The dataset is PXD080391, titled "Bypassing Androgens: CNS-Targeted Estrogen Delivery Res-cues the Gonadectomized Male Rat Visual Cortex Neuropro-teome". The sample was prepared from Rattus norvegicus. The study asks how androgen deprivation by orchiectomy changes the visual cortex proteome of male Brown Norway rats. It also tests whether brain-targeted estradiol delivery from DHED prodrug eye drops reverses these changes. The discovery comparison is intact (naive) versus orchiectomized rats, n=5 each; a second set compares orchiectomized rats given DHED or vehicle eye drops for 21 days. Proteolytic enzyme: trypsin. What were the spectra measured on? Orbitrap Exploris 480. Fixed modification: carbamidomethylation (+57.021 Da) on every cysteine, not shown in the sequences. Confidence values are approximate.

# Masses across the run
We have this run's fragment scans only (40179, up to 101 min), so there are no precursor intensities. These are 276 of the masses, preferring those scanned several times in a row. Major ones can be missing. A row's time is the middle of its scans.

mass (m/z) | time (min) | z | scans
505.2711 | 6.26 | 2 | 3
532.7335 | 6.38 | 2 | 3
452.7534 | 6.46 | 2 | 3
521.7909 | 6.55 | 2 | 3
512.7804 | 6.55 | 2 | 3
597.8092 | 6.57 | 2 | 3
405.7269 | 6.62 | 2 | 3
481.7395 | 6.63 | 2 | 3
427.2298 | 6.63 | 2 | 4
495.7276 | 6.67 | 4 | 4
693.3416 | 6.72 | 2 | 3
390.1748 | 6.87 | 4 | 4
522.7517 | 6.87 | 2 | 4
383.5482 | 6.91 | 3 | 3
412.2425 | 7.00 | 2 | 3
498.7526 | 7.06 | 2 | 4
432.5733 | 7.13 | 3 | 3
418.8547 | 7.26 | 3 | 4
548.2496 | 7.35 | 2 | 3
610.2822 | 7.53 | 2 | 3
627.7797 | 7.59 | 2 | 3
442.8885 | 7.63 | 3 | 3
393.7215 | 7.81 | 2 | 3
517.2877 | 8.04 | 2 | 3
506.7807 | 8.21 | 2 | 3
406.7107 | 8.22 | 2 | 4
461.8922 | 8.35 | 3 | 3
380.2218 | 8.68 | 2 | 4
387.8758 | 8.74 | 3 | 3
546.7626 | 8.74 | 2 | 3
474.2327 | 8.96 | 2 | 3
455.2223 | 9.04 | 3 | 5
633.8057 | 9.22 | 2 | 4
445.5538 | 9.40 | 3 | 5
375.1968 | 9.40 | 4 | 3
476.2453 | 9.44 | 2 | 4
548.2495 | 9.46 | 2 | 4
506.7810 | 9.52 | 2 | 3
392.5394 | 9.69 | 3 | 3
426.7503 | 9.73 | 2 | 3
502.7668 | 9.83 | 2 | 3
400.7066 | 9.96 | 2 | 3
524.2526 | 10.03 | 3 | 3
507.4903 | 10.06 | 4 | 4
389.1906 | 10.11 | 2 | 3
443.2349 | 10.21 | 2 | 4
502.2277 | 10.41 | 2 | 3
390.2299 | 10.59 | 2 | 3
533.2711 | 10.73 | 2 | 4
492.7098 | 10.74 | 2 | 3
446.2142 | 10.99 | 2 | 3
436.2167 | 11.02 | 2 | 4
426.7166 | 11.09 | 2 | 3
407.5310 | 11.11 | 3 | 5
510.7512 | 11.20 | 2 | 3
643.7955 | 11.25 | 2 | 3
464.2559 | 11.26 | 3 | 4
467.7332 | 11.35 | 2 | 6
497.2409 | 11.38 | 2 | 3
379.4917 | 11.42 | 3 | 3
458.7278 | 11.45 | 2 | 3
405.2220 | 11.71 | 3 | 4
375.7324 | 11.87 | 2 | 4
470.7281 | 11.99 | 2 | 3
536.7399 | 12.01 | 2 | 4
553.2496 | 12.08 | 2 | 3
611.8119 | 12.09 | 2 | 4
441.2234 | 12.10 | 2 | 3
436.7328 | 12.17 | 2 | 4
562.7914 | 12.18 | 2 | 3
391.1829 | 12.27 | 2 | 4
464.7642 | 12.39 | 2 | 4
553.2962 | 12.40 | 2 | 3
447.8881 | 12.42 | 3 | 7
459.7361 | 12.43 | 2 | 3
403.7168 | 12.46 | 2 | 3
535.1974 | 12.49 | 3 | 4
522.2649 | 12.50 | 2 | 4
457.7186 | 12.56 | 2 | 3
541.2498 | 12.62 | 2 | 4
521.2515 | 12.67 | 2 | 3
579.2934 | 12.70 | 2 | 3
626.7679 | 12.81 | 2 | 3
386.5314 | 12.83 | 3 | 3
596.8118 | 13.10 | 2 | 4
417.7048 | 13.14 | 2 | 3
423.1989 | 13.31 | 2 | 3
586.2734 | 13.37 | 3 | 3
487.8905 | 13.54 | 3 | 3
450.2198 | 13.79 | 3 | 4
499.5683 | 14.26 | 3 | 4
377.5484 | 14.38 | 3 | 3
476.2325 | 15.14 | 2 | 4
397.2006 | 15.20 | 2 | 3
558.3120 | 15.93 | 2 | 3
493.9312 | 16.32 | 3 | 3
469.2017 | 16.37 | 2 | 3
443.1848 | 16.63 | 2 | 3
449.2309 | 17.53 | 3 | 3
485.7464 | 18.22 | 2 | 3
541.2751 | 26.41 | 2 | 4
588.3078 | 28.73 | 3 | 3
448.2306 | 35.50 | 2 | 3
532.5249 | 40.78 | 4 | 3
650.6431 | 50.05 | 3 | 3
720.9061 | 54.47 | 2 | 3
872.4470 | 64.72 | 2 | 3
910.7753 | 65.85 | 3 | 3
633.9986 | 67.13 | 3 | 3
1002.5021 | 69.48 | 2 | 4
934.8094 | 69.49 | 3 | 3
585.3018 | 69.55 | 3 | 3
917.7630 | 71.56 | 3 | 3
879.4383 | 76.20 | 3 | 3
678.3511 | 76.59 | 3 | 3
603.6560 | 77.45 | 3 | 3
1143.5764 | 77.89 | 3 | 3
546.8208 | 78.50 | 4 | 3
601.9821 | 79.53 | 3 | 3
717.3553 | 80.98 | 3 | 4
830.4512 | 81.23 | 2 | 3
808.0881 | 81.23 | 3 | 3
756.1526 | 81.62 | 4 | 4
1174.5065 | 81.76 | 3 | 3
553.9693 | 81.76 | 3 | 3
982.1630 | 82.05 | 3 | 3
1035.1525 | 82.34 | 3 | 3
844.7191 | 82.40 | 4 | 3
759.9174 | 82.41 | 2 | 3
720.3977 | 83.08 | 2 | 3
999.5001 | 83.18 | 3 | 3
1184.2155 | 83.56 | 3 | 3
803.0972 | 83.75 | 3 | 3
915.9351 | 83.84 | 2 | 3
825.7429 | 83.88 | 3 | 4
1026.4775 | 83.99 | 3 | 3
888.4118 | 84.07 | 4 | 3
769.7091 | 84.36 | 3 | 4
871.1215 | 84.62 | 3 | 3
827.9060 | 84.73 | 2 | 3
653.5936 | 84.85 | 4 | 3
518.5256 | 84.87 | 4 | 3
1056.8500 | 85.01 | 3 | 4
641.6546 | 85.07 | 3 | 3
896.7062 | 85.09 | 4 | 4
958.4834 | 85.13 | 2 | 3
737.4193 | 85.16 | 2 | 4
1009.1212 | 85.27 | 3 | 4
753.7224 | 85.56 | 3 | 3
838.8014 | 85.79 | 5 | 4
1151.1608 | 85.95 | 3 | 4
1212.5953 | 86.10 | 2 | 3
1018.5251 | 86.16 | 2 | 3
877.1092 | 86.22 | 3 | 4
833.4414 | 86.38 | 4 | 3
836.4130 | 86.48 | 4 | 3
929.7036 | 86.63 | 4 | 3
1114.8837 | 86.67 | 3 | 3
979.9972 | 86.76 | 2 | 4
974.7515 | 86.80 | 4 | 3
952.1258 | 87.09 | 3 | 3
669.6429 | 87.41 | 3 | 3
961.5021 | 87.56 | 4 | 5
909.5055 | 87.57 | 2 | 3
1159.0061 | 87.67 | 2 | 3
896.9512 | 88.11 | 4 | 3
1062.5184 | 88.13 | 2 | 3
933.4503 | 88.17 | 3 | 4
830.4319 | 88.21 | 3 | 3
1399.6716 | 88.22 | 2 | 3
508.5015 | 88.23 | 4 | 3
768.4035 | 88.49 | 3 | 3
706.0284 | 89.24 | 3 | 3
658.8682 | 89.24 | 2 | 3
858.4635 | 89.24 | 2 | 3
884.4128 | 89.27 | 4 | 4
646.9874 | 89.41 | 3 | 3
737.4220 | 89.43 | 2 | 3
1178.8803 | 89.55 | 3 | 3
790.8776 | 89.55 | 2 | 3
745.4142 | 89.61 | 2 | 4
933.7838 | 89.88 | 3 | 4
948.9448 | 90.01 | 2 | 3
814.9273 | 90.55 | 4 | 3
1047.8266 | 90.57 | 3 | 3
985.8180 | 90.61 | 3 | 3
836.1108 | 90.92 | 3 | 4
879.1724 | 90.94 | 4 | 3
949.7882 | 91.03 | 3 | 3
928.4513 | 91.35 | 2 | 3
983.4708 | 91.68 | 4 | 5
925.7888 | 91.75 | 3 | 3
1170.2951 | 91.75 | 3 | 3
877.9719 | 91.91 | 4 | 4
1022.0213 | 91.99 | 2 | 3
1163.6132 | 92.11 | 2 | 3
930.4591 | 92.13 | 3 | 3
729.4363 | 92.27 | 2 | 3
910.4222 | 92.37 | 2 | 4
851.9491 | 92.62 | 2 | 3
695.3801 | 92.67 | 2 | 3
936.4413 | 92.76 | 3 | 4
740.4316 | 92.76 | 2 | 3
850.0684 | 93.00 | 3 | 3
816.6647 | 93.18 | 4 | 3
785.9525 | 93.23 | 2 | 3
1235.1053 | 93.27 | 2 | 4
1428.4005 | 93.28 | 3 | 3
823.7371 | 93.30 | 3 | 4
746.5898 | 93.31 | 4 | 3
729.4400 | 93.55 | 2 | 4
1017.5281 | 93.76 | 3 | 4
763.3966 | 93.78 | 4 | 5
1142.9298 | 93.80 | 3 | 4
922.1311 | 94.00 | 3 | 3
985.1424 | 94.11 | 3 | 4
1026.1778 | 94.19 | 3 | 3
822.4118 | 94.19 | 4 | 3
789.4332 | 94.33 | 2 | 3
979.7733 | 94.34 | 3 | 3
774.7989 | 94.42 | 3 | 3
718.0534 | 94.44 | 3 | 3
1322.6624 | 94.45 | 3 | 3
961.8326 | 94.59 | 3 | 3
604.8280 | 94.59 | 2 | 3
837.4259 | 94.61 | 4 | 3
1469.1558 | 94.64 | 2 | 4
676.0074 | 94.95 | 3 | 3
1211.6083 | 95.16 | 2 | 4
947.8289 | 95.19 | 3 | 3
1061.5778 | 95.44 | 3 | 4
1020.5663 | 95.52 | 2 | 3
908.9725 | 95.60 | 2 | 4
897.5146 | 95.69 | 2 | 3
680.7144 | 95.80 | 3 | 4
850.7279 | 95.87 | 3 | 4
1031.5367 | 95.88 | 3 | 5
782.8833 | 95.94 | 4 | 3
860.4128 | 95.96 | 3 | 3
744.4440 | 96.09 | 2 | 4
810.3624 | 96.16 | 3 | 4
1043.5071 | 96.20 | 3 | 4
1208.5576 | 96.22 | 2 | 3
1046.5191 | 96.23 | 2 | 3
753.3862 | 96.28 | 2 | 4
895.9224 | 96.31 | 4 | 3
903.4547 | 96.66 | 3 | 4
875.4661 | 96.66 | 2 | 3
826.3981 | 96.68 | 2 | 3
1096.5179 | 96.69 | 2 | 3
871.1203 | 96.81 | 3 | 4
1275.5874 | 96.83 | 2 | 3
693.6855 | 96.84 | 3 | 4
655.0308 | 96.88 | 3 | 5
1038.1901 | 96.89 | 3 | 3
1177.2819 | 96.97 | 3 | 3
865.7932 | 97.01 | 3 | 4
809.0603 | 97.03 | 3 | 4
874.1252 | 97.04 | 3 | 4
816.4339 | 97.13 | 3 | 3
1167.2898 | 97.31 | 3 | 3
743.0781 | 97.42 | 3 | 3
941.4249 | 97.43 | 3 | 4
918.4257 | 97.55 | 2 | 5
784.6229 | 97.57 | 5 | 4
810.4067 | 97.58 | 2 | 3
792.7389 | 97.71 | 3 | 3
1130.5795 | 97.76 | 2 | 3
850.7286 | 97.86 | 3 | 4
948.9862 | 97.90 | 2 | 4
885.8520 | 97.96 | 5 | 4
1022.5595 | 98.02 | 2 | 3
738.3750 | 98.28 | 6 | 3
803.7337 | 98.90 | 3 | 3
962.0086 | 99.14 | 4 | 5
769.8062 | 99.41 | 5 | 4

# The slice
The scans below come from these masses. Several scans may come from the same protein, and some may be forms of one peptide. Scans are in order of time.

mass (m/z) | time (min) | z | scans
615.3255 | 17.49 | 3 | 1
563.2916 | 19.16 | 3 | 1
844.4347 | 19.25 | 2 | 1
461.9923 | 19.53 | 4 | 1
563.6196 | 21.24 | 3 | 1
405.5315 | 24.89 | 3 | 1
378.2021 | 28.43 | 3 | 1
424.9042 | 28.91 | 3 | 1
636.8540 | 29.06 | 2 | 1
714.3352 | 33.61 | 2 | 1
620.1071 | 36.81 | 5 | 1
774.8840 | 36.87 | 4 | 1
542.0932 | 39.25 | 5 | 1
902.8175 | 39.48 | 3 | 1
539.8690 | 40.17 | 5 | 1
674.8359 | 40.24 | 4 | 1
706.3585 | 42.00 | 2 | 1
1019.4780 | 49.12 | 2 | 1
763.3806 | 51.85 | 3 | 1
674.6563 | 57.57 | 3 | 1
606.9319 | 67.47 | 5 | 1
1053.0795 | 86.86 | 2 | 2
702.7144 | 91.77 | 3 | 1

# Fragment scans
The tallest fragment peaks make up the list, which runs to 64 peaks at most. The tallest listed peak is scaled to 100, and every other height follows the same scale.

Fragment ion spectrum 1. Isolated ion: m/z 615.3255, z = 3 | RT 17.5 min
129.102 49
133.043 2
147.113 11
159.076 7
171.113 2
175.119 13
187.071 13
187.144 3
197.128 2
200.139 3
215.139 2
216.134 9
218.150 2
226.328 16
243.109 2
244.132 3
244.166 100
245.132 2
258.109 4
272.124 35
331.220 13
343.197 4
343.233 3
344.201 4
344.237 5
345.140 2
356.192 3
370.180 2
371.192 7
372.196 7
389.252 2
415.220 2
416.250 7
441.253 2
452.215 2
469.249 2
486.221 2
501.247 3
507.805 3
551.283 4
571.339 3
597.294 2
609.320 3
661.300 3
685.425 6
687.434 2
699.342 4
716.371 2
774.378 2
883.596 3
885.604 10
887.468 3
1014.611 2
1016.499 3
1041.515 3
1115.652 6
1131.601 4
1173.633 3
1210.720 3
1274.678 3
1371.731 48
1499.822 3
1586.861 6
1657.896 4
Assignments:
y1 +R: 175.119
y2 +R: 331.220
y10: 1173.633
y11 +T: 1274.678
y12 +P: 1371.731
y13 +K: 1499.822
y14 +S: 1586.861
y15 +A: 1657.896
b2 +GE: 187.071
b3 +A: 258.109
b4 +S: 345.140
a2: 159.076
prec-18(3+): 609.320
int. PTTA: 371.192
int. PTTAD: 486.221
Possible identities:
1) GEASKPTTADNKVVDRR (99%)
From: Microtubule-associated protein 6 (Map6, Q63560)

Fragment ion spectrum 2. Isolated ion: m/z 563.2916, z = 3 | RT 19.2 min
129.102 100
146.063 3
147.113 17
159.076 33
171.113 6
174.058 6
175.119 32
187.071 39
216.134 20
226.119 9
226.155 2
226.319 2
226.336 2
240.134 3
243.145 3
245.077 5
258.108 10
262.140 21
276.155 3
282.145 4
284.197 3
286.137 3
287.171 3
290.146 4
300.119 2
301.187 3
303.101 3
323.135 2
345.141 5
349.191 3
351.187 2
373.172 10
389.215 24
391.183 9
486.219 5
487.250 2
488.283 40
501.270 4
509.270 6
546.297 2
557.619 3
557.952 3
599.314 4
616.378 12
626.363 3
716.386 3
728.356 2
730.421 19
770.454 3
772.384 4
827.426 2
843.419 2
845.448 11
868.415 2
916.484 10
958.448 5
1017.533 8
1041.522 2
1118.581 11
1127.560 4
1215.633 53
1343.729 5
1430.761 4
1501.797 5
Compared with scan 1, this peptide measures about 156.10 Da lighter. Recurring here: scan 1's b2, b3, b4 and y1. Shifted by that mass: that scan's y10 to 1017.533 (y9 here), y11 to 1118.581 (y10 here), y12 to 1215.633 (y11 here), y13 to 1343.729 (y12 here), y14 to 1430.761 (y13 here).
Assignments:
y1 +R: 175.119
y2 +D: 290.146
y3 +V: 389.215
y4 +V: 488.283
y5 +K: 616.378
y6 +N: 730.421
y7 +D: 845.448
y8 +A: 916.484
y9 +T: 1017.533
y9(2+): 509.270
y10 +T: 1118.581
y11 +P: 1215.633
y12 +K: 1343.729
y13 +S: 1430.761
y14 +A: 1501.797
y14(3+): 501.270
b2 +GE: 187.071
b3 +A: 258.108
b4 +S: 345.141
b8: 772.384
b9 +A: 843.419
b10 +D: 958.448
y11-18(2+): 599.314
a2: 159.076
prec-17(3+): 557.619
int. SK: 216.134
int. KP: 226.155
int. NK: 243.145
int. ASK: 287.171
int. PTTAD: 486.219
prec-17(3+) 13C: 557.952
Possible identities:
1) GEASKPTTADNKVVDR (99%)
From: Microtubule-associated protein 6 (Map6, Q63560)

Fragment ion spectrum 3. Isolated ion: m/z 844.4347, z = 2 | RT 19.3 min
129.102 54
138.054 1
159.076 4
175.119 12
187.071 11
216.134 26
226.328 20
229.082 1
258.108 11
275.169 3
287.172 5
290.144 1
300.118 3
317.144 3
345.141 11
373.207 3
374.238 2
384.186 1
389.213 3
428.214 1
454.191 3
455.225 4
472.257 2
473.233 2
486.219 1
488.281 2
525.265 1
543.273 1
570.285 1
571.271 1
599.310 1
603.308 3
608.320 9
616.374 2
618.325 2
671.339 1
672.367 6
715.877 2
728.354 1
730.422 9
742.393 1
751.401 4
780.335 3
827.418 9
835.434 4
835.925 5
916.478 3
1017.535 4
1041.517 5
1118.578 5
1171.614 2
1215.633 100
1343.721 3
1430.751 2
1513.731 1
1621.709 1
Same neutral mass as scan 2, at another charge and at about the same time. Shared peaks include scan 2's y5, y6, y8, y9, y10, y11, y12 and y13.
Assignments:
y1 +R: 175.119
y2 +D: 290.144
y3 +V: 389.213
y4 +V: 488.281
y5 +K: 616.374
y6 +N: 730.422
y8 +AD: 916.478
y9 +T: 1017.535
y10 +T: 1118.578
y11 +P: 1215.633
y11(2+): 608.320
y12 +K: 1343.721
y12(2+): 672.367
y13 +S: 1430.751
y13(2+): 715.877
y14(2+) +A: 751.401
b2 +GE: 187.071
b3 +A: 258.108
b4 +S: 345.141
b5 +K: 473.233
b6 +P: 570.285
b7 +T: 671.339
b15: 1513.731
y11-18(2+): 599.310
y14-18(2+): 742.393
b5-18: 455.225
a2: 159.076
a4: 317.144
prec-18(2+): 835.434
prec-17(2+): 835.925
int. SK: 216.134
int. ASK: 287.172
int. PTTAD: 486.219
Possible identities:
1) GEASKPTTADNKVVDR (99%)
From: Microtubule-associated protein 6 (Map6, Q63560)

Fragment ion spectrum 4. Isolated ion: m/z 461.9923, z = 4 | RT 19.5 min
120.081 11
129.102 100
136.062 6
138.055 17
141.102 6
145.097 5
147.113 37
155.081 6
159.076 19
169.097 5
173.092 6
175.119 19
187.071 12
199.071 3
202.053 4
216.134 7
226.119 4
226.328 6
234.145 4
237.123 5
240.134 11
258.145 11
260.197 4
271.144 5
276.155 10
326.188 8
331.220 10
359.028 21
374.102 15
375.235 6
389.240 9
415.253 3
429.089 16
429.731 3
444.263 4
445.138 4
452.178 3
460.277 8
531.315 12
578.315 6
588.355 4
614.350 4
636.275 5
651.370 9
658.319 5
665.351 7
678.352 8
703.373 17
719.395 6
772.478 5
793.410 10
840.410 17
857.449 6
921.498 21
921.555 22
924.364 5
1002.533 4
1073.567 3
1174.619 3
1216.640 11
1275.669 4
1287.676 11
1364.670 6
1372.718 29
Relative to scan 1, the neutral mass is about 0.99 Da heavier. Recurring here: scan 1's b2, y1 and y2. Moved by the same mass: that scan's y10 to 1174.619, y11 to 1275.669, y12 to 1372.718.
Assignments:
y1 +R: 175.119
y2 +R: 331.220
y6: 772.478
y8 +DN(deam): 1002.533
y9 +A: 1073.567
y10 +T: 1174.619
y11 +T: 1275.669
y12 +P: 1372.718
b2 +GE: 187.071
b5(2+) +ASK: 237.123
y12-17(2+): 678.352
a2: 159.076
Possible identities:
1) GEASKPTTADN(deam)KVVDRR (98%)
From: Microtubule-associated protein 6 (Map6, Q63560)

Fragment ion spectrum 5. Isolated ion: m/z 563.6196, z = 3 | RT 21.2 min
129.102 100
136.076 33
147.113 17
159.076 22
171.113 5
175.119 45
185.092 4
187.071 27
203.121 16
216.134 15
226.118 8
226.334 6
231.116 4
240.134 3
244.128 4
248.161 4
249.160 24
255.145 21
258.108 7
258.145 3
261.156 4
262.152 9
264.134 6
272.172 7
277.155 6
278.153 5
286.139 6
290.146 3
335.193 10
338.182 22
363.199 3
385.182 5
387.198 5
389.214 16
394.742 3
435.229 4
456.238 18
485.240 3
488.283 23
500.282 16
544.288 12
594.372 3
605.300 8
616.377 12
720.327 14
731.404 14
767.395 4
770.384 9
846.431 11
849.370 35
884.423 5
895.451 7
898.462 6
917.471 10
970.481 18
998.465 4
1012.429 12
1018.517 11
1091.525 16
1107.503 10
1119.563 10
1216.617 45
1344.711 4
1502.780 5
Relative to scan 3, this peptide measures about 0.98 Da heavier. Recurring here: scan 3's b2, b3, y1, y2, y3, y4 and y5. Shifted by that mass: scan 3's y6 to 731.404, y8 to 917.471, y9 to 1018.517, y10 to 1119.563, y11 to 1216.617.
Assignments:
y1 +R: 175.119
y2 +D: 290.146
y3 +V: 389.214
y4 +V: 488.283
y5 +K: 616.377
y6 +N(deam): 731.404
y7 +D: 846.431
y8 +A: 917.471
y9 +T: 1018.517
y10 +T: 1119.563
y11 +P: 1216.617
y12 +K: 1344.711
y14 +AS: 1502.780
b2 +GE: 187.071
b3 +A: 258.108
a2: 159.076
Possible identities:
1) GEASKPTTADN(deam)KVVDR (99%)
From: Microtubule-associated protein 6 (Map6, Q63560)

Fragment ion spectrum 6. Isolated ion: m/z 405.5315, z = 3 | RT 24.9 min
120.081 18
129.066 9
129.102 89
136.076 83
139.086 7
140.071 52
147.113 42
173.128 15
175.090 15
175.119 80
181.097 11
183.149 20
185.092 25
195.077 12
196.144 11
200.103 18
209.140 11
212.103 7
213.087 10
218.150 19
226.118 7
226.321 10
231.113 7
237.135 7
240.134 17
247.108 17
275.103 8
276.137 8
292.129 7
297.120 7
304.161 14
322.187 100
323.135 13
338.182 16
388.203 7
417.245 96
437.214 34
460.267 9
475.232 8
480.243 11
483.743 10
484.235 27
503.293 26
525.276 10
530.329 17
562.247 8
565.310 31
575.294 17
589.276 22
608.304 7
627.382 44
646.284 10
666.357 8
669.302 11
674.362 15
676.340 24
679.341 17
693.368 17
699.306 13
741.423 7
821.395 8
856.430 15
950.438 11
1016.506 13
Assignments:
y1 +R: 175.119
y2 +F: 322.187
y3 +D: 437.214
y4 +K: 565.310
y5 +Q: 693.368
y6 +Y: 856.430
y5-17: 676.340
y5-18(2+): 338.182
y7-18(2+): 483.743
y7-17(2+): 484.235
b2-18: 213.087
immonium F: 120.081
immonium Y: 136.076
Possible identities:
1) ETQYQKDFR (99%)
From: Microtubule-associated protein 6 (Map6, Q63560)
Probable second peptide in the scan: AQM(ox)KNPILER, 3+, precursor 405.89. Ions: b2 200.103, y2 304.161, y3 417.245, b4 475.232, y4 530.329, b5 589.276, y5 627.382, y6 741.423

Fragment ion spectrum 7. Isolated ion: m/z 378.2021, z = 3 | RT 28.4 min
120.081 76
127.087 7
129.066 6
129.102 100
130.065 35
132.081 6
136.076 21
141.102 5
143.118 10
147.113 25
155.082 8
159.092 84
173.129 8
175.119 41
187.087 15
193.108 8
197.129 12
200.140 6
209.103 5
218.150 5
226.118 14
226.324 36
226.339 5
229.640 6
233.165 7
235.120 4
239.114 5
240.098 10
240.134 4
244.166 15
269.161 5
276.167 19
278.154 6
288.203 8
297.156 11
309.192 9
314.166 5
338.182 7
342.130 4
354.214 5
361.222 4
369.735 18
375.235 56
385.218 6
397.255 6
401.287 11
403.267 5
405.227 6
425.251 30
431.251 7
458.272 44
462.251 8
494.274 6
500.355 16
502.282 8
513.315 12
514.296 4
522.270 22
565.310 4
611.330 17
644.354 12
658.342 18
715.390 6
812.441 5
Assignments:
y1 +R: 175.119
y2 +T: 276.167
y3 +V: 375.235
y4 +M(ox): 522.270
b2 +KA: 200.140
b4 +GP: 354.214
b5 +A: 425.251
b6 +W: 611.330
y4-64: 458.272
y5-64: 644.354
y6-64: 715.390
y7-64: 812.441
b3-17: 240.134
b3-18(2+): 120.081
a5: 397.255
int. AGP: 226.118
int. AGPA: 297.156
immonium W: 159.092
Possible identities:
1) KAGPAWM(ox)VTR (99%)
From: Microtubule-associated protein 6 (Map6, Q63560)

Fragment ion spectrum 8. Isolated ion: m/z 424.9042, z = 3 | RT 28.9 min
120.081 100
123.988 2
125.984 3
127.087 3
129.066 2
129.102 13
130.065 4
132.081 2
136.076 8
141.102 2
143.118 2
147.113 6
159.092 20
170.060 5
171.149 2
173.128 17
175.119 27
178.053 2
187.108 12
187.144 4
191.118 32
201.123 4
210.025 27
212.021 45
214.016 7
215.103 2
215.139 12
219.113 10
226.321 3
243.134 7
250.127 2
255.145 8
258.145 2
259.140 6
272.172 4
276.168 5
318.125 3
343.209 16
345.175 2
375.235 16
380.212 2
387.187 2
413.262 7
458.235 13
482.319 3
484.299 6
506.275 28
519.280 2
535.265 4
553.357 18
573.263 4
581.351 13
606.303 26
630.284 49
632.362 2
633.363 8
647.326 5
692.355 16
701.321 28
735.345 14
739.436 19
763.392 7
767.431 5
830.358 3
Compared with scan 7, the neutral mass is about 140.11 Da heavier. The peaks in common include scan 7's y1, y2 and y3.
Assignments:
y1 +R: 175.119
y2 +T: 276.168
y3 +V: 375.235
y4 +M: 506.275
y5 +W: 692.355
y6 +A: 763.392
b4: 413.262
b6 +PA: 581.351
b7 +W: 767.431
y2-17: 259.140
a6: 553.357
a7: 739.436
immonium W: 159.092
Possible identities:
1) RKAGPAWMVTR (99%)
From: Microtubule-associated protein 6 (Map6, Q63560)

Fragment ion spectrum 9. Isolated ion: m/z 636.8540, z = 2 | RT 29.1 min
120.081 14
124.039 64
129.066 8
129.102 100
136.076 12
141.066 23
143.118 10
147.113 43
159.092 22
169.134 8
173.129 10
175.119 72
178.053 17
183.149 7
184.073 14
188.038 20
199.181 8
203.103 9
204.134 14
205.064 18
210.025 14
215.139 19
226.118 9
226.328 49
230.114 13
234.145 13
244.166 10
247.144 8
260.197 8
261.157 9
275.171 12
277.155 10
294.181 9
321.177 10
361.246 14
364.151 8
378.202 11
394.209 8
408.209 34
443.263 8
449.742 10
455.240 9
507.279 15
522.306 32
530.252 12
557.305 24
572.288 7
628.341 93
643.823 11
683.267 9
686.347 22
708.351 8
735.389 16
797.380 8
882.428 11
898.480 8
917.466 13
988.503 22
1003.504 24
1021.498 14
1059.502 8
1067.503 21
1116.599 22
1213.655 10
Assignments:
y1 +R: 175.119
y8: 917.466
y9 +A: 988.503
y10 +K: 1116.599
b8: 898.480
b8(2+): 449.742
b5-17(2+): 247.144
prec-17(2+): 628.341
int. AGP: 226.118
immonium W: 159.092
Possible identities:
1) RKAGPAWMVTR (99%)
From: Microtubule-associated protein 6 (Map6, Q63560)
Probable second peptide in the scan: TEGHEEKPLPPAQSQTQEGGPAAGK, 4+, precursor 636.81. Ions: y1 147.113, y2 204.134, y3 275.171, y5 443.263, y7 557.305, b6 683.267, y8 686.347, b9 1021.498

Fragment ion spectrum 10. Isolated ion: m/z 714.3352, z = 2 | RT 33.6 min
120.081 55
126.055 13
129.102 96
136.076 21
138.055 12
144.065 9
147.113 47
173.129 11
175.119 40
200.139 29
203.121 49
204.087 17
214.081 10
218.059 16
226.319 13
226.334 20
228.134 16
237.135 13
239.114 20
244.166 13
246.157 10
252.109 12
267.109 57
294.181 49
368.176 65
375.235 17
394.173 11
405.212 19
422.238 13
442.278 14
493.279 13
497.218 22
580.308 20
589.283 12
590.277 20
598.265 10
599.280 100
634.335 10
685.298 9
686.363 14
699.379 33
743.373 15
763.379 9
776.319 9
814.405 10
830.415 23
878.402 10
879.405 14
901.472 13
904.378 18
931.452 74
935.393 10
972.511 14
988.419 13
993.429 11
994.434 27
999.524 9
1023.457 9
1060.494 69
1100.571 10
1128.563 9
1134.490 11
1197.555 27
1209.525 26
Assignments:
y1 +K: 147.113
y2 +F: 294.181
y3 +Q: 422.238
y4 +A: 493.279
y5 +S: 580.308
y6 +Y: 743.373
y8 +TS: 931.452
y9 +E: 1060.494
y10 +H: 1197.555
y10(2+): 599.280
b3 +MVH: 368.176
b4 +E: 497.218
b5 +T: 598.265
b6 +S: 685.298
b8 +YS: 935.393
b10 +AQ: 1134.490
y1-18: 129.102
y3-17: 405.212
y10-18(2+): 590.277
b9-18: 988.419
a2: 203.121
int. VH: 237.135
int. HE-28: 239.114
int. HE: 267.109
immonium F: 120.081
immonium Y: 136.076
Possible identities:
1) MVHETSYSAQFK (99%)
From: Microtubule-associated protein 6 (Map6, Q63560)
Probable second peptide in the scan: NIAEGKDPLEGQR, 2+, precursor 713.87. Ions: y1 175.119, b2 228.134, y6 699.379, y7 814.405, y9 999.524, y10 1128.563

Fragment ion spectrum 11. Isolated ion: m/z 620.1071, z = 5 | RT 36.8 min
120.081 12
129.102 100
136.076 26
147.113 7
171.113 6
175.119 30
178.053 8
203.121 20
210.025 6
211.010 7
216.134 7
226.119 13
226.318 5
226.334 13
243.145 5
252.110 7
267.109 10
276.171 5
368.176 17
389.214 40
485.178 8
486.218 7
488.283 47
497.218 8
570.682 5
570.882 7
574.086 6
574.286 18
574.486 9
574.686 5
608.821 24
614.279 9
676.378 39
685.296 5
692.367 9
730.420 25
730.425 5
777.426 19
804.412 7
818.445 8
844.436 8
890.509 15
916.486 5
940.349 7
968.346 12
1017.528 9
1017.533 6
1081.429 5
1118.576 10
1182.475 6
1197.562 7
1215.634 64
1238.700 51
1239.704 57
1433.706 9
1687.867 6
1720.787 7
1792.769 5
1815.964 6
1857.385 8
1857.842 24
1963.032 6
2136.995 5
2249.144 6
Against scan 3, the neutral mass is about 1408.64 Da heavier. Recurring here: scan 3's y1, y3, y4, y6, y8, y9, y10 and y11.
Assignments:
y1 +R: 175.119
y3 +VD: 389.214
y4 +V: 488.283
y6 +NK: 730.420
y8 +AD: 916.486
y9 +T: 1017.533
y10 +T: 1118.576
y11 +P: 1215.634
y16: 1687.867
y16(2+): 844.436
y17 +K: 1815.964
y18 +F: 1963.032
y21 +SAQ: 2249.144
y26(2+): 1433.706
y26(5+): 574.086
b3 +MVH: 368.176
b4 +E: 497.218
b6 +TS: 685.296
a2: 203.121
int. PTTAD: 486.218
immonium F: 120.081
immonium Y: 136.076
y26(5+) 13C: 574.286
y26(5+) 13C2: 574.486
y26(5+) 13C3: 574.686
Possible identities:
1) MVHETSYSAQFKGEASKPTTADNKVVDR (99%)
From: Microtubule-associated protein 6 (Map6, Q63560)

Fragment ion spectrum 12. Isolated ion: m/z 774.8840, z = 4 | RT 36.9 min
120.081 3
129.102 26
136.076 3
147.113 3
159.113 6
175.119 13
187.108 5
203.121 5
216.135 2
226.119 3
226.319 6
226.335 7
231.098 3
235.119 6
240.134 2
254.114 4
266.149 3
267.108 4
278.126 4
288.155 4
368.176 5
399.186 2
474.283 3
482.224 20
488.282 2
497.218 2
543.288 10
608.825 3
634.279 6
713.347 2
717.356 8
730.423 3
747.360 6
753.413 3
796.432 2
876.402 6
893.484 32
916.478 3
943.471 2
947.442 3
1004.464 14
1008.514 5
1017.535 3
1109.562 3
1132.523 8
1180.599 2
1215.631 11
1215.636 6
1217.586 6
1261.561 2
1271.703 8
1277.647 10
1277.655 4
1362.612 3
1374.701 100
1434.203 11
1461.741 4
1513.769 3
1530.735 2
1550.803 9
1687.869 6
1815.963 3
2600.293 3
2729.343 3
Same neutral mass as scan 11, at another charge and at about the same time. Recurring here: that scan's y1, y4, y6, y8, y9, y11, y16 and y17.
Assignments:
y1 +R: 175.119
y4 +VVD: 488.282
y6 +NK: 730.423
y8 +AD: 916.478
y9 +T: 1017.535
y11 +PT: 1215.631
y16: 1687.869
y17 +K: 1815.963
y24: 2600.293
y25 +E: 2729.343
y26(4+) +H: 717.356
b3 +MVH: 368.176
b4 +E: 497.218
a2: 203.121
immonium F: 120.081
immonium Y: 136.076
Possible identities:
1) MVHETSYSAQFKGEASKPTTADNKVVDR (90%)
From: Microtubule-associated protein 6 (Map6, Q63560)

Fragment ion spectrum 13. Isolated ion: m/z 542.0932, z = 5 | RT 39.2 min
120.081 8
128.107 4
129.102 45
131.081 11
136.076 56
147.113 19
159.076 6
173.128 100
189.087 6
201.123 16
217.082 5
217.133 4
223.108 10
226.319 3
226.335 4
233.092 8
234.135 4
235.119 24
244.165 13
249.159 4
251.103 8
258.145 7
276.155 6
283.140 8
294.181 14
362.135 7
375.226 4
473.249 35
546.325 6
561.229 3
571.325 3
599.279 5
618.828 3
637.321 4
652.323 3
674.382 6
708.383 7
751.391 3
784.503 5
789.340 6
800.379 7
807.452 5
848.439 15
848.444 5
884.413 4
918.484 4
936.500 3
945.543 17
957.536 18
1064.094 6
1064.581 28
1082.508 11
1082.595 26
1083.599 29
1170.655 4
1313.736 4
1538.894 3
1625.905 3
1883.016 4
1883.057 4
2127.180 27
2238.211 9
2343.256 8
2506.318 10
Assignments:
y1 +K: 147.113
y2 +P: 244.165
y5 +SSK: 546.325
y6 +Q: 674.382
y9 +PSV: 957.536
y12 +VEK: 1313.736
y14 +PK: 1538.894
y17 +KES: 1883.057
y19 +PF: 2127.180
y19(2+): 1064.094
y21 +SE: 2343.256
y22 +Y: 2506.318
b2 +SL: 201.123
y1-18: 129.102
y20-18: 2238.211
a2: 173.128
int. SE-28: 189.087
int. SE: 217.082
int. YS-28: 223.108
int. YS-18: 233.092
int. YS: 251.103
int. KE: 258.145
immonium F: 120.081
immonium Y: 136.076
Possible identities:
1) SLYSEPFKESPKVEKPSVQSSKPK (99%)
From: Microtubule-associated protein 6 (Map6, Q63560)

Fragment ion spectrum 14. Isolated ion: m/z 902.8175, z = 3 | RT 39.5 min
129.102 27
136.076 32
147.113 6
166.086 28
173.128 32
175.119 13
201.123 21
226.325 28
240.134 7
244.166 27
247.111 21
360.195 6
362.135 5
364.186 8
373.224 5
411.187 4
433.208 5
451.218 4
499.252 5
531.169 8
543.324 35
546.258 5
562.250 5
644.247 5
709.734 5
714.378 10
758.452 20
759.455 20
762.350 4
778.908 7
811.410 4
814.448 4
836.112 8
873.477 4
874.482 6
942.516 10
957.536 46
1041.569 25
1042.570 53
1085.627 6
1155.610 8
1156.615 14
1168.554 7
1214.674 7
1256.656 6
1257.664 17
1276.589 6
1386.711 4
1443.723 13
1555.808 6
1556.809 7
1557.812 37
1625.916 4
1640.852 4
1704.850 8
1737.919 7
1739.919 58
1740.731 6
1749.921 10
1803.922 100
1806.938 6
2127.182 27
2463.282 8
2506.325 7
Same neutral mass as scan 13, in a different charge state and at about the same time. The peaks in common include that scan's b2, y1, y2, y9, y19 and y22.
Assignments:
y1 +K: 147.113
y2 +P: 244.166
y9: 957.536
y10 +K: 1085.627
y10(2+): 543.324
y11 +E: 1214.674
y15: 1625.916
y19: 2127.182
y22 +YSE: 2506.325
y22(3+): 836.112
b2 +SL: 201.123
b3 +Y: 364.186
b4 +S: 451.218
b10: 1168.554
b14(2+): 811.410
b15 +K: 1749.921
b22: 2463.282
y1-18: 129.102
b4-18: 433.208
b5-18: 562.250
a2: 173.128
int. PFK: 373.224
int. PSVQS: 499.252
immonium Y: 136.076
Possible identities:
1) SLYSEPFKESPKVEKPSVQSSKPK (90%)
From: Microtubule-associated protein 6 (Map6, Q63560)
Probable second peptide in the scan: VM(ox)LGETNPADSKPGTIR, 2+, precursor 901.46. Ions: y1 175.119, b2 247.111, b3 360.195, b5 546.258, y7 758.452, y8 873.477, y10 1041.569, y11 1155.610, y12 1256.656, y15 1555.808

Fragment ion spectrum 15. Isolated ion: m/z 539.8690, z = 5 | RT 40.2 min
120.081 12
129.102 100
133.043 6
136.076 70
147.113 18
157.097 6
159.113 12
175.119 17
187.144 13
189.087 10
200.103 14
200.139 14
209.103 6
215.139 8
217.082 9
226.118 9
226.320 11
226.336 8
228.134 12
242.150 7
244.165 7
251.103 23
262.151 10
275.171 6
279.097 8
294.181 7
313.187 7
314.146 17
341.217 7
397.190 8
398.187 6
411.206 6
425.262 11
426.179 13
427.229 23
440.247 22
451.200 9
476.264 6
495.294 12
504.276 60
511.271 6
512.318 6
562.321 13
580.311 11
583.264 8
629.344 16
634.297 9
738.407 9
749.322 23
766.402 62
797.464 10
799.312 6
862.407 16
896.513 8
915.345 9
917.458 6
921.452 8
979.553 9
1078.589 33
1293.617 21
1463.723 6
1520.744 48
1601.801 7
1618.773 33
Relative to scan 10, the neutral mass is about 1267.65 Da heavier. Recurring here: scan 10's y1, y2 and y5.
Assignments:
y1 +K: 147.113
y2 +F: 294.181
y5 +SAQ: 580.311
b2 +AK: 200.139
y1-18: 129.102
b9-18(2+): 504.276
b14-17: 1618.773
immonium F: 120.081
immonium Y: 136.076
Possible identities:
1) AKPQYKPPDDKMVHETSYSAQFK (60%)
From: Microtubule-associated protein 6 (Map6, Q63560), if the peptide is right

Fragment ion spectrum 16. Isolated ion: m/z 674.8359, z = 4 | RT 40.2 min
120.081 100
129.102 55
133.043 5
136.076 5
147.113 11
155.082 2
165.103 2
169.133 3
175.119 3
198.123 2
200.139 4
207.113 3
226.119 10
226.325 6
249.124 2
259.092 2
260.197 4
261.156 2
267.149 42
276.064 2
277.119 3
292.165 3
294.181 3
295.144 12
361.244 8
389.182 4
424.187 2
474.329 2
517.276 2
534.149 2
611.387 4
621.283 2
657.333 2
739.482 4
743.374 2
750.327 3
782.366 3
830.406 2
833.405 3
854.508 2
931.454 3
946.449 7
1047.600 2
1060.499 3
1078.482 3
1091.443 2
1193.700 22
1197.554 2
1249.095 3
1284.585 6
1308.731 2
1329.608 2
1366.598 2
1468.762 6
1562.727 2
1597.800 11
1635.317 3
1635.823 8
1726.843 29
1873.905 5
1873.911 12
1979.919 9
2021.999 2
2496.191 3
Assignments:
y1 +K: 147.113
y2 +F: 294.181
y6: 743.374
y7 +S: 830.406
y8 +T: 931.454
y9 +E: 1060.499
y10 +H: 1197.554
y17: 1979.919
y21: 2496.191
b2 +AK: 200.139
b14: 1635.823
y1-18: 129.102
int. PQY: 389.182
int. KPQY: 517.276
immonium F: 120.081
immonium Y: 136.076
Possible identities:
1) AKPQYKPPDDKMVHETSYSAQFK selected as M+1 (90%)
From: Microtubule-associated protein 6 (Map6, Q63560)

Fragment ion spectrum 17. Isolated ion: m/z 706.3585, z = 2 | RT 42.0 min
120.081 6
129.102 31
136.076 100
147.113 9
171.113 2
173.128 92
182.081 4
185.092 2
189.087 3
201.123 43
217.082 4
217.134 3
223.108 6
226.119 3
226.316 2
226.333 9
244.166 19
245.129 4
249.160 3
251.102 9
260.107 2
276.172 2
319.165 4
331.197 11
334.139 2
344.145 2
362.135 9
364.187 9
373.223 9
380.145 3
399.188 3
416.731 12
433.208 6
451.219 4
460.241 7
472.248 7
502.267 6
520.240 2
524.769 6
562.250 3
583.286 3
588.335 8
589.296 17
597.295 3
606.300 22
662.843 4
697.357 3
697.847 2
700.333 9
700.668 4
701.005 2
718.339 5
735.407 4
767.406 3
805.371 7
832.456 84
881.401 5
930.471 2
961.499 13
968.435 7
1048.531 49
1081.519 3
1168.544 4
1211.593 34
Relative to scan 13, the neutral mass is about 1294.73 Da lighter. Recurring here: that scan's b2, y1 and y2. Moved by the same mass, divided by the ion's charge: scan 13's y17 to 588.335 (y5 here), y19 to 832.456 (y7 here), y19(2+) to 416.731 (y7(2+) here), y21 to 1048.531 (y9 here), y22 to 1211.593 (y10 here).
Assignments:
y1 +K: 147.113
y2 +P: 244.166
y3 +S: 331.197
y4 +E: 460.241
y5 +K: 588.335
y6 +F: 735.407
y7 +P: 832.456
y7(2+): 416.731
y8 +E: 961.499
y9 +S: 1048.531
y9(2+): 524.769
y10 +Y: 1211.593
y10(2+): 606.300
y11(2+) +L: 662.843
b2 +SL: 201.123
b3 +Y: 364.187
b4 +S: 451.219
b9: 1081.519
b10 +S: 1168.544
y1-18: 129.102
y8-18(2+): 472.248
y10-18(2+): 597.295
b4-18: 433.208
b5-18: 562.250
a2: 173.128
prec-18(2+): 697.357
prec-17(2+): 697.847
int. SP: 185.092
int. SE-28: 189.087
int. SE: 217.082
int. PF-28: 217.134
int. YS-28: 223.108
int. PF: 245.129
int. YS: 251.102
int. FK: 276.172
int. YSE-18: 362.135
int. PFK: 373.223
int. YSE: 380.145
int. EPFK: 502.267
int. PFKES: 589.296
immonium F: 120.081
immonium Y: 136.076
Possible identities:
1) SLYSEPFKESPK (99%)
From: Microtubule-associated protein 6 (Map6, Q63560)

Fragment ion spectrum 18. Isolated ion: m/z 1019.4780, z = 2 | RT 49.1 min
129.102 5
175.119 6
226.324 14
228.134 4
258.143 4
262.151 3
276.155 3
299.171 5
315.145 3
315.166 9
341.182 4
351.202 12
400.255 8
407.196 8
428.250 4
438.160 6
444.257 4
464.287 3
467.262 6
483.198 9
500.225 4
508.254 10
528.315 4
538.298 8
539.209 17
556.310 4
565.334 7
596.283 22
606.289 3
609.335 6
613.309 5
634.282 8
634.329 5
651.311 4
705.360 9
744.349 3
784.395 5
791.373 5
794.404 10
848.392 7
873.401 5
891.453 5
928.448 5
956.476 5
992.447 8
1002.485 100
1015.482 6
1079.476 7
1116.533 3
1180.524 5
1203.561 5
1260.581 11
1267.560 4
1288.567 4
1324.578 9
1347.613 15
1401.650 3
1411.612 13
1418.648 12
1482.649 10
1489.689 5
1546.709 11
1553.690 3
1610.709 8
Assignments:
y1 +R: 175.119
y4 +SVM(ox): 508.254
y7 +PAD: 791.373
y8 +G: 848.392
y10 +GS: 992.447
y11 +S: 1079.476
y12 +T: 1180.524
y13 +S: 1267.560
y13(2+): 634.282
y14 +G: 1324.578
y15 +S: 1411.612
y16 +A: 1482.649
y17 +A: 1553.690
y18 +G: 1610.709
b3 +SGL: 258.143
b4 +G: 315.166
b5 +L: 428.250
b7 +GA: 556.310
y4-64: 444.257
y8-64: 784.395
y10-64: 928.448
y11-64: 1015.482
y12-64: 1116.533
y13-64: 1203.561
y14-64: 1260.581
y15-64: 1347.613
y16-64: 1418.648
y17-64: 1489.689
y18-64: 1546.709
b6-18: 467.262
b7-18: 538.298
b8-18: 609.335
a5: 400.255
a7: 528.315
int. GLG: 228.134
int. GLGA: 299.171
Possible identities:
1) SGLGLGAASGSTSGSGPADSVM(ox)R (99%)
From: Microtubule-associated protein 6 (Map6, Q63560)

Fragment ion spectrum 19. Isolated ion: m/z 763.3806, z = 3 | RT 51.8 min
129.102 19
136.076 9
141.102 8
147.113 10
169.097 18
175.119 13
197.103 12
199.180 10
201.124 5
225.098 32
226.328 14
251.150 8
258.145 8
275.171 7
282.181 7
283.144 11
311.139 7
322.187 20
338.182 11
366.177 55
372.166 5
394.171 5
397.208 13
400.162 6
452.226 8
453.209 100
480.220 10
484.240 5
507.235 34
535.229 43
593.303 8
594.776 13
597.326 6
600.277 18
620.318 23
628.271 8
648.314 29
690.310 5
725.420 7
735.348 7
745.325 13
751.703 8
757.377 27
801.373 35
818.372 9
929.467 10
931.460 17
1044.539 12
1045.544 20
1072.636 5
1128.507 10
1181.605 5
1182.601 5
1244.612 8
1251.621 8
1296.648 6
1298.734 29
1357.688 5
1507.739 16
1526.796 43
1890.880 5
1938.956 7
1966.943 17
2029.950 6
Assignments:
y1 +R: 175.119
y2 +F: 322.187
y4(2+) +NE: 283.144
y10: 1244.612
y16: 1890.880
b9: 1044.539
b17: 1966.943
y9-17: 1128.507
y17-17: 2029.950
a17: 1938.956
prec-18(3+): 757.377
immonium Y: 136.076
Possible identities:
1) QIREEVTSTVSSSYRNEFR (90%)
From: Microtubule-associated protein 6 (Map6, Q63560)
Probable second peptide in the scan: DLNHLLQQESGNR, 2+, precursor 762.38. Ions: b4 480.220, b5 593.303, y7 818.372, y8 931.460, y10 1181.605

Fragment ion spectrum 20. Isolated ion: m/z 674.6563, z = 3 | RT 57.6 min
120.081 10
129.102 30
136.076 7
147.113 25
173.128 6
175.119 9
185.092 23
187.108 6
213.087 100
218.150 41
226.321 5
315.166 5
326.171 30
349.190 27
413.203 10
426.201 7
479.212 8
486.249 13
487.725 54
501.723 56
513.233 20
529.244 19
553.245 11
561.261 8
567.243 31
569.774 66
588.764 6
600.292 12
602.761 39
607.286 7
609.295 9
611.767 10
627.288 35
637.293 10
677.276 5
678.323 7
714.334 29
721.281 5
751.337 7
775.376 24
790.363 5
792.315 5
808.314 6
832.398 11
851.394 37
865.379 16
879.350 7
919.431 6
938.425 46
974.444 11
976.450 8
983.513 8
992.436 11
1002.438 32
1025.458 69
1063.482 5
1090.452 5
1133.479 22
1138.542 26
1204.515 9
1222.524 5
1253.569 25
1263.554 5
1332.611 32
Compared with scan 18, this peptide measures about 15.99 Da lighter. The peaks in common include that scan's b4 and y1. Shifted by that mass: scan 18's y7 to 775.376, y8 to 832.398, y10 to 976.450, y11 to 1063.482.
Assignments:
y1 +R: 175.119
y5: 607.286
y6 +A: 678.323
y7 +P: 775.376
y8 +G: 832.398
y9 +S: 919.431
y10 +G: 976.450
y11 +S: 1063.482
b4: 315.166
Possible identities:
1) SGLGLGAASGSTSGSGPADSVMR (90%)
From: Microtubule-associated protein 6 (Map6, Q63560)

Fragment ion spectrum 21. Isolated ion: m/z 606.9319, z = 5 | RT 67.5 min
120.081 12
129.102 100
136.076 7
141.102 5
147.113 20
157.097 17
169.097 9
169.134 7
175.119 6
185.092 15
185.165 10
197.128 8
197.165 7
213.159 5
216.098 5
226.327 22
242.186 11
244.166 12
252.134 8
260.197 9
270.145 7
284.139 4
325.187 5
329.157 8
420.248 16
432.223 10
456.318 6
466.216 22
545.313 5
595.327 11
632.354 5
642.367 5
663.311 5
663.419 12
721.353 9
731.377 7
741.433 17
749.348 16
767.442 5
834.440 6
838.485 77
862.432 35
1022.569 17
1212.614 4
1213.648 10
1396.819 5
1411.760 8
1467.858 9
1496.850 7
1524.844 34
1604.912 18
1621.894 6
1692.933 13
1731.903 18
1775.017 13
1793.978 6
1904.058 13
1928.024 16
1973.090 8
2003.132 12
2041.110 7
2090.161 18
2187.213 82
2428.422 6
Assignments:
y1 +K: 147.113
y2 +P: 244.166
y4 +GM: 432.223
y5 +L: 545.313
y7 +PV: 741.433
y8 +P: 838.485
y10 +PS: 1022.569
b3 +RGD: 329.157
b4 +H: 466.216
b6 +PW: 749.348
b7 +I: 862.432
b12: 1411.760
b13 +I: 1524.844
b14 +P: 1621.894
b15 +A: 1692.933
b16 +T: 1793.978
y1-18: 129.102
a6: 721.353
a7: 834.440
a13: 1496.850
int. PAT-18: 252.134
int. PAT: 270.145
int. PVQ: 325.187
int. PPVLGM: 595.327
int. PKPVQI: 663.419
Possible identities:
1) RGDHPWIPKPVQIPATSQPSPPVLGMPK (99%)
From: Microtubule-associated protein 6 (Map6, Q63560)
Probable second peptide in the scan: KLPSVEGLHAIVVSDRDGVPVIK, 4+, precursor 607.85. Ions: b2 242.186, y2 260.197, y4 456.318, y13 1396.819, y14 1467.858, y15 1604.912, y17 1775.017, y18 1904.058, b19 1973.090, y19 2003.132, y20 2090.161, y21 2187.213

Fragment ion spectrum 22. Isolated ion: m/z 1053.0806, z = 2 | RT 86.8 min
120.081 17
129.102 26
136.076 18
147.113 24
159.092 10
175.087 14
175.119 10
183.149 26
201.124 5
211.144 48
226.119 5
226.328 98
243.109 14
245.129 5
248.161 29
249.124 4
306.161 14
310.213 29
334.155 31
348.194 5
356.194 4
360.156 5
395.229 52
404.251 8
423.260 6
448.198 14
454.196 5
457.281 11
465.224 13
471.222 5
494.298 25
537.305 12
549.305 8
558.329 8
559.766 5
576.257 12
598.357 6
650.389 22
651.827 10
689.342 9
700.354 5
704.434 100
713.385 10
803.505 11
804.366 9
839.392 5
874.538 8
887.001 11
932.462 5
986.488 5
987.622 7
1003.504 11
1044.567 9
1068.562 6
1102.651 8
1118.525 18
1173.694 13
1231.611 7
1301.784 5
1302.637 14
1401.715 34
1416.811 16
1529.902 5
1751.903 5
Assignments:
y1 +K: 147.113
y2 +T: 248.161
y3 +F: 395.229
y4 +V: 494.298
y6 +PL: 704.434
y7 +V: 803.505
y8 +A: 874.538
y9 +I: 987.622
y10 +D: 1102.651
y11 +A: 1173.694
y12 +K: 1301.784
y13 +D: 1416.811
y14 +L: 1529.902
b2 +FW: 334.155
b3 +N: 448.198
b4 +Q: 576.257
b5 +L: 689.342
b6 +D: 804.366
b7 +K: 932.462
b8 +A: 1003.504
b9 +D: 1118.525
b9(2+): 559.766
b10 +I: 1231.611
b11 +A: 1302.637
b11(2+): 651.827
b12 +V: 1401.715
y1-18: 129.102
a2: 306.161
prec-17(2+): 1044.567
int. PL-28: 183.149
int. PL: 211.144
int. NQ: 243.109
int. FT: 249.124
int. VPL: 310.213
int. VFT: 348.194
int. NQL: 356.194
int. PLVF: 457.281
int. NQLD: 471.222
int. PLVFT: 558.329
immonium F: 120.081
immonium W: 159.092
Possible identities:
1) FWNQLDKADIAVPLVFTK (90%)
From: Microtubule-associated protein 6 (Map6, Q63560)

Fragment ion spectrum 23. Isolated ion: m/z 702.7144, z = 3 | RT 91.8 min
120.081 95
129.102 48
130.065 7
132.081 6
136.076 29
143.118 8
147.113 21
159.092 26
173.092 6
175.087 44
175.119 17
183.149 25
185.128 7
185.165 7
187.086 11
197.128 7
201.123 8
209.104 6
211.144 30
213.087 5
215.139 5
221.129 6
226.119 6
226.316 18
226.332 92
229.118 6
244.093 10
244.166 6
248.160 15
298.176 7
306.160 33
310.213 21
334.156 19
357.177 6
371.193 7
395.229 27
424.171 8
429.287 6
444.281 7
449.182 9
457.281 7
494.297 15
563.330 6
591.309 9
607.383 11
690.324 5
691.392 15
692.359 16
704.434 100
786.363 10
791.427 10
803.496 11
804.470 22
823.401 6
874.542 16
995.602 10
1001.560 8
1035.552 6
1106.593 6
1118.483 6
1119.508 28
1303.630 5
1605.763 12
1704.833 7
Against scan 22, the neutral mass is about 0.97 Da heavier. Shared peaks include scan 22's b2, y1, y2, y3, y4, y6, y7 and y8. Shifted by that mass: scan 22's b3 to 449.182, b5 to 690.324, b9 to 1119.508, b11 to 1303.630.
Assignments:
y1 +K: 147.113
y2 +T: 248.160
y3 +F: 395.229
y4 +V: 494.297
y5 +L: 607.383
y6 +P: 704.434
y7 +V: 803.496
y8 +A: 874.542
b2 +FW: 334.156
b3 +N(deam): 449.182
b5 +QL: 690.324
b9: 1119.508
b11 +IA: 1303.630
y1-18: 129.102
a2: 306.160
int. PL-28: 183.149
int. IA: 185.128
int. VP: 197.128
int. LD-28: 201.123
int. PL: 211.144
int. LD: 229.118
int. N(deam)Q: 244.093
int. VPL: 310.213
int. N(deam)QL: 357.177
int. ADIA: 371.193
int. PLVF: 457.281
immonium F: 120.081
immonium W: 159.092
Possible identities:
1) FWN(deam)QLDKADIAVPLVFTK (98%)
From: Microtubule-associated protein 6 (Map6, Q63560)

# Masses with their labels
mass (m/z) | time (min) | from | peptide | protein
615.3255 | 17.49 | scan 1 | GEASKPTTADNKVVDRR | Map6
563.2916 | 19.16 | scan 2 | GEASKPTTADNKVVDR | Map6
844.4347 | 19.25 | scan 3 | GEASKPTTADNKVVDR | Map6
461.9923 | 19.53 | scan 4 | GEASKPTTADN(deam)KVVDRR | Map6
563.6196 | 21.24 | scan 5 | GEASKPTTADN(deam)KVVDR | Map6
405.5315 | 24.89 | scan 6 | ETQYQKDFR | Map6
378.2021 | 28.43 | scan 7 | KAGPAWM(ox)VTR | Map6
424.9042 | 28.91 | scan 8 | RKAGPAWMVTR | Map6
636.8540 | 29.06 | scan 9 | RKAGPAWMVTR | Map6
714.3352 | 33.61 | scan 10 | MVHETSYSAQFK | Map6
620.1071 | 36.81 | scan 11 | MVHETSYSAQFKGEASKPTTADNKVVDR | Map6
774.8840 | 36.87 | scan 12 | MVHETSYSAQFKGEASKPTTADNKVVDR | Map6
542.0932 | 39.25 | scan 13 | SLYSEPFKESPKVEKPSVQSSKPK | Map6
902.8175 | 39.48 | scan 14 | SLYSEPFKESPKVEKPSVQSSKPK | Map6
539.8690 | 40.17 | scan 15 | AKPQYKPPDDKMVHETSYSAQFK (uncertain) | Map6, if the peptide is right
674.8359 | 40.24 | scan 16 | AKPQYKPPDDKMVHETSYSAQFK selected as M+1 | Map6
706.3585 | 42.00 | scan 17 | SLYSEPFKESPK | Map6
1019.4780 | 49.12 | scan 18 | SGLGLGAASGSTSGSGPADSVM(ox)R | Map6
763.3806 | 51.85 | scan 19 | QIREEVTSTVSSSYRNEFR | Map6
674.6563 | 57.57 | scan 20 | SGLGLGAASGSTSGSGPADSVMR | Map6
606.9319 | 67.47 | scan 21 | RGDHPWIPKPVQIPATSQPSPPVLGMPK | Map6
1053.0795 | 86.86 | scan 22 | FWNQLDKADIAVPLVFTK | Map6
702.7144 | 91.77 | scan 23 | FWN(deam)QLDKADIAVPLVFTK | Map6

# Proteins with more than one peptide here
- Scans 1, 2, 3, 4, 5, 6, 7, 8, 9, 10, 11, 12, 13, 14, 16, 17, 18, 19, 20, 21, 22 and 23: 14 peptides of Microtubule-associated protein 6 (Map6, Q63560). These scans cover residues 15-32, 98-120, 151-159, 166-193, 237-247, 463-481, 494-533 and 537-560 of its 952 residues. Scan 15 may belong here too.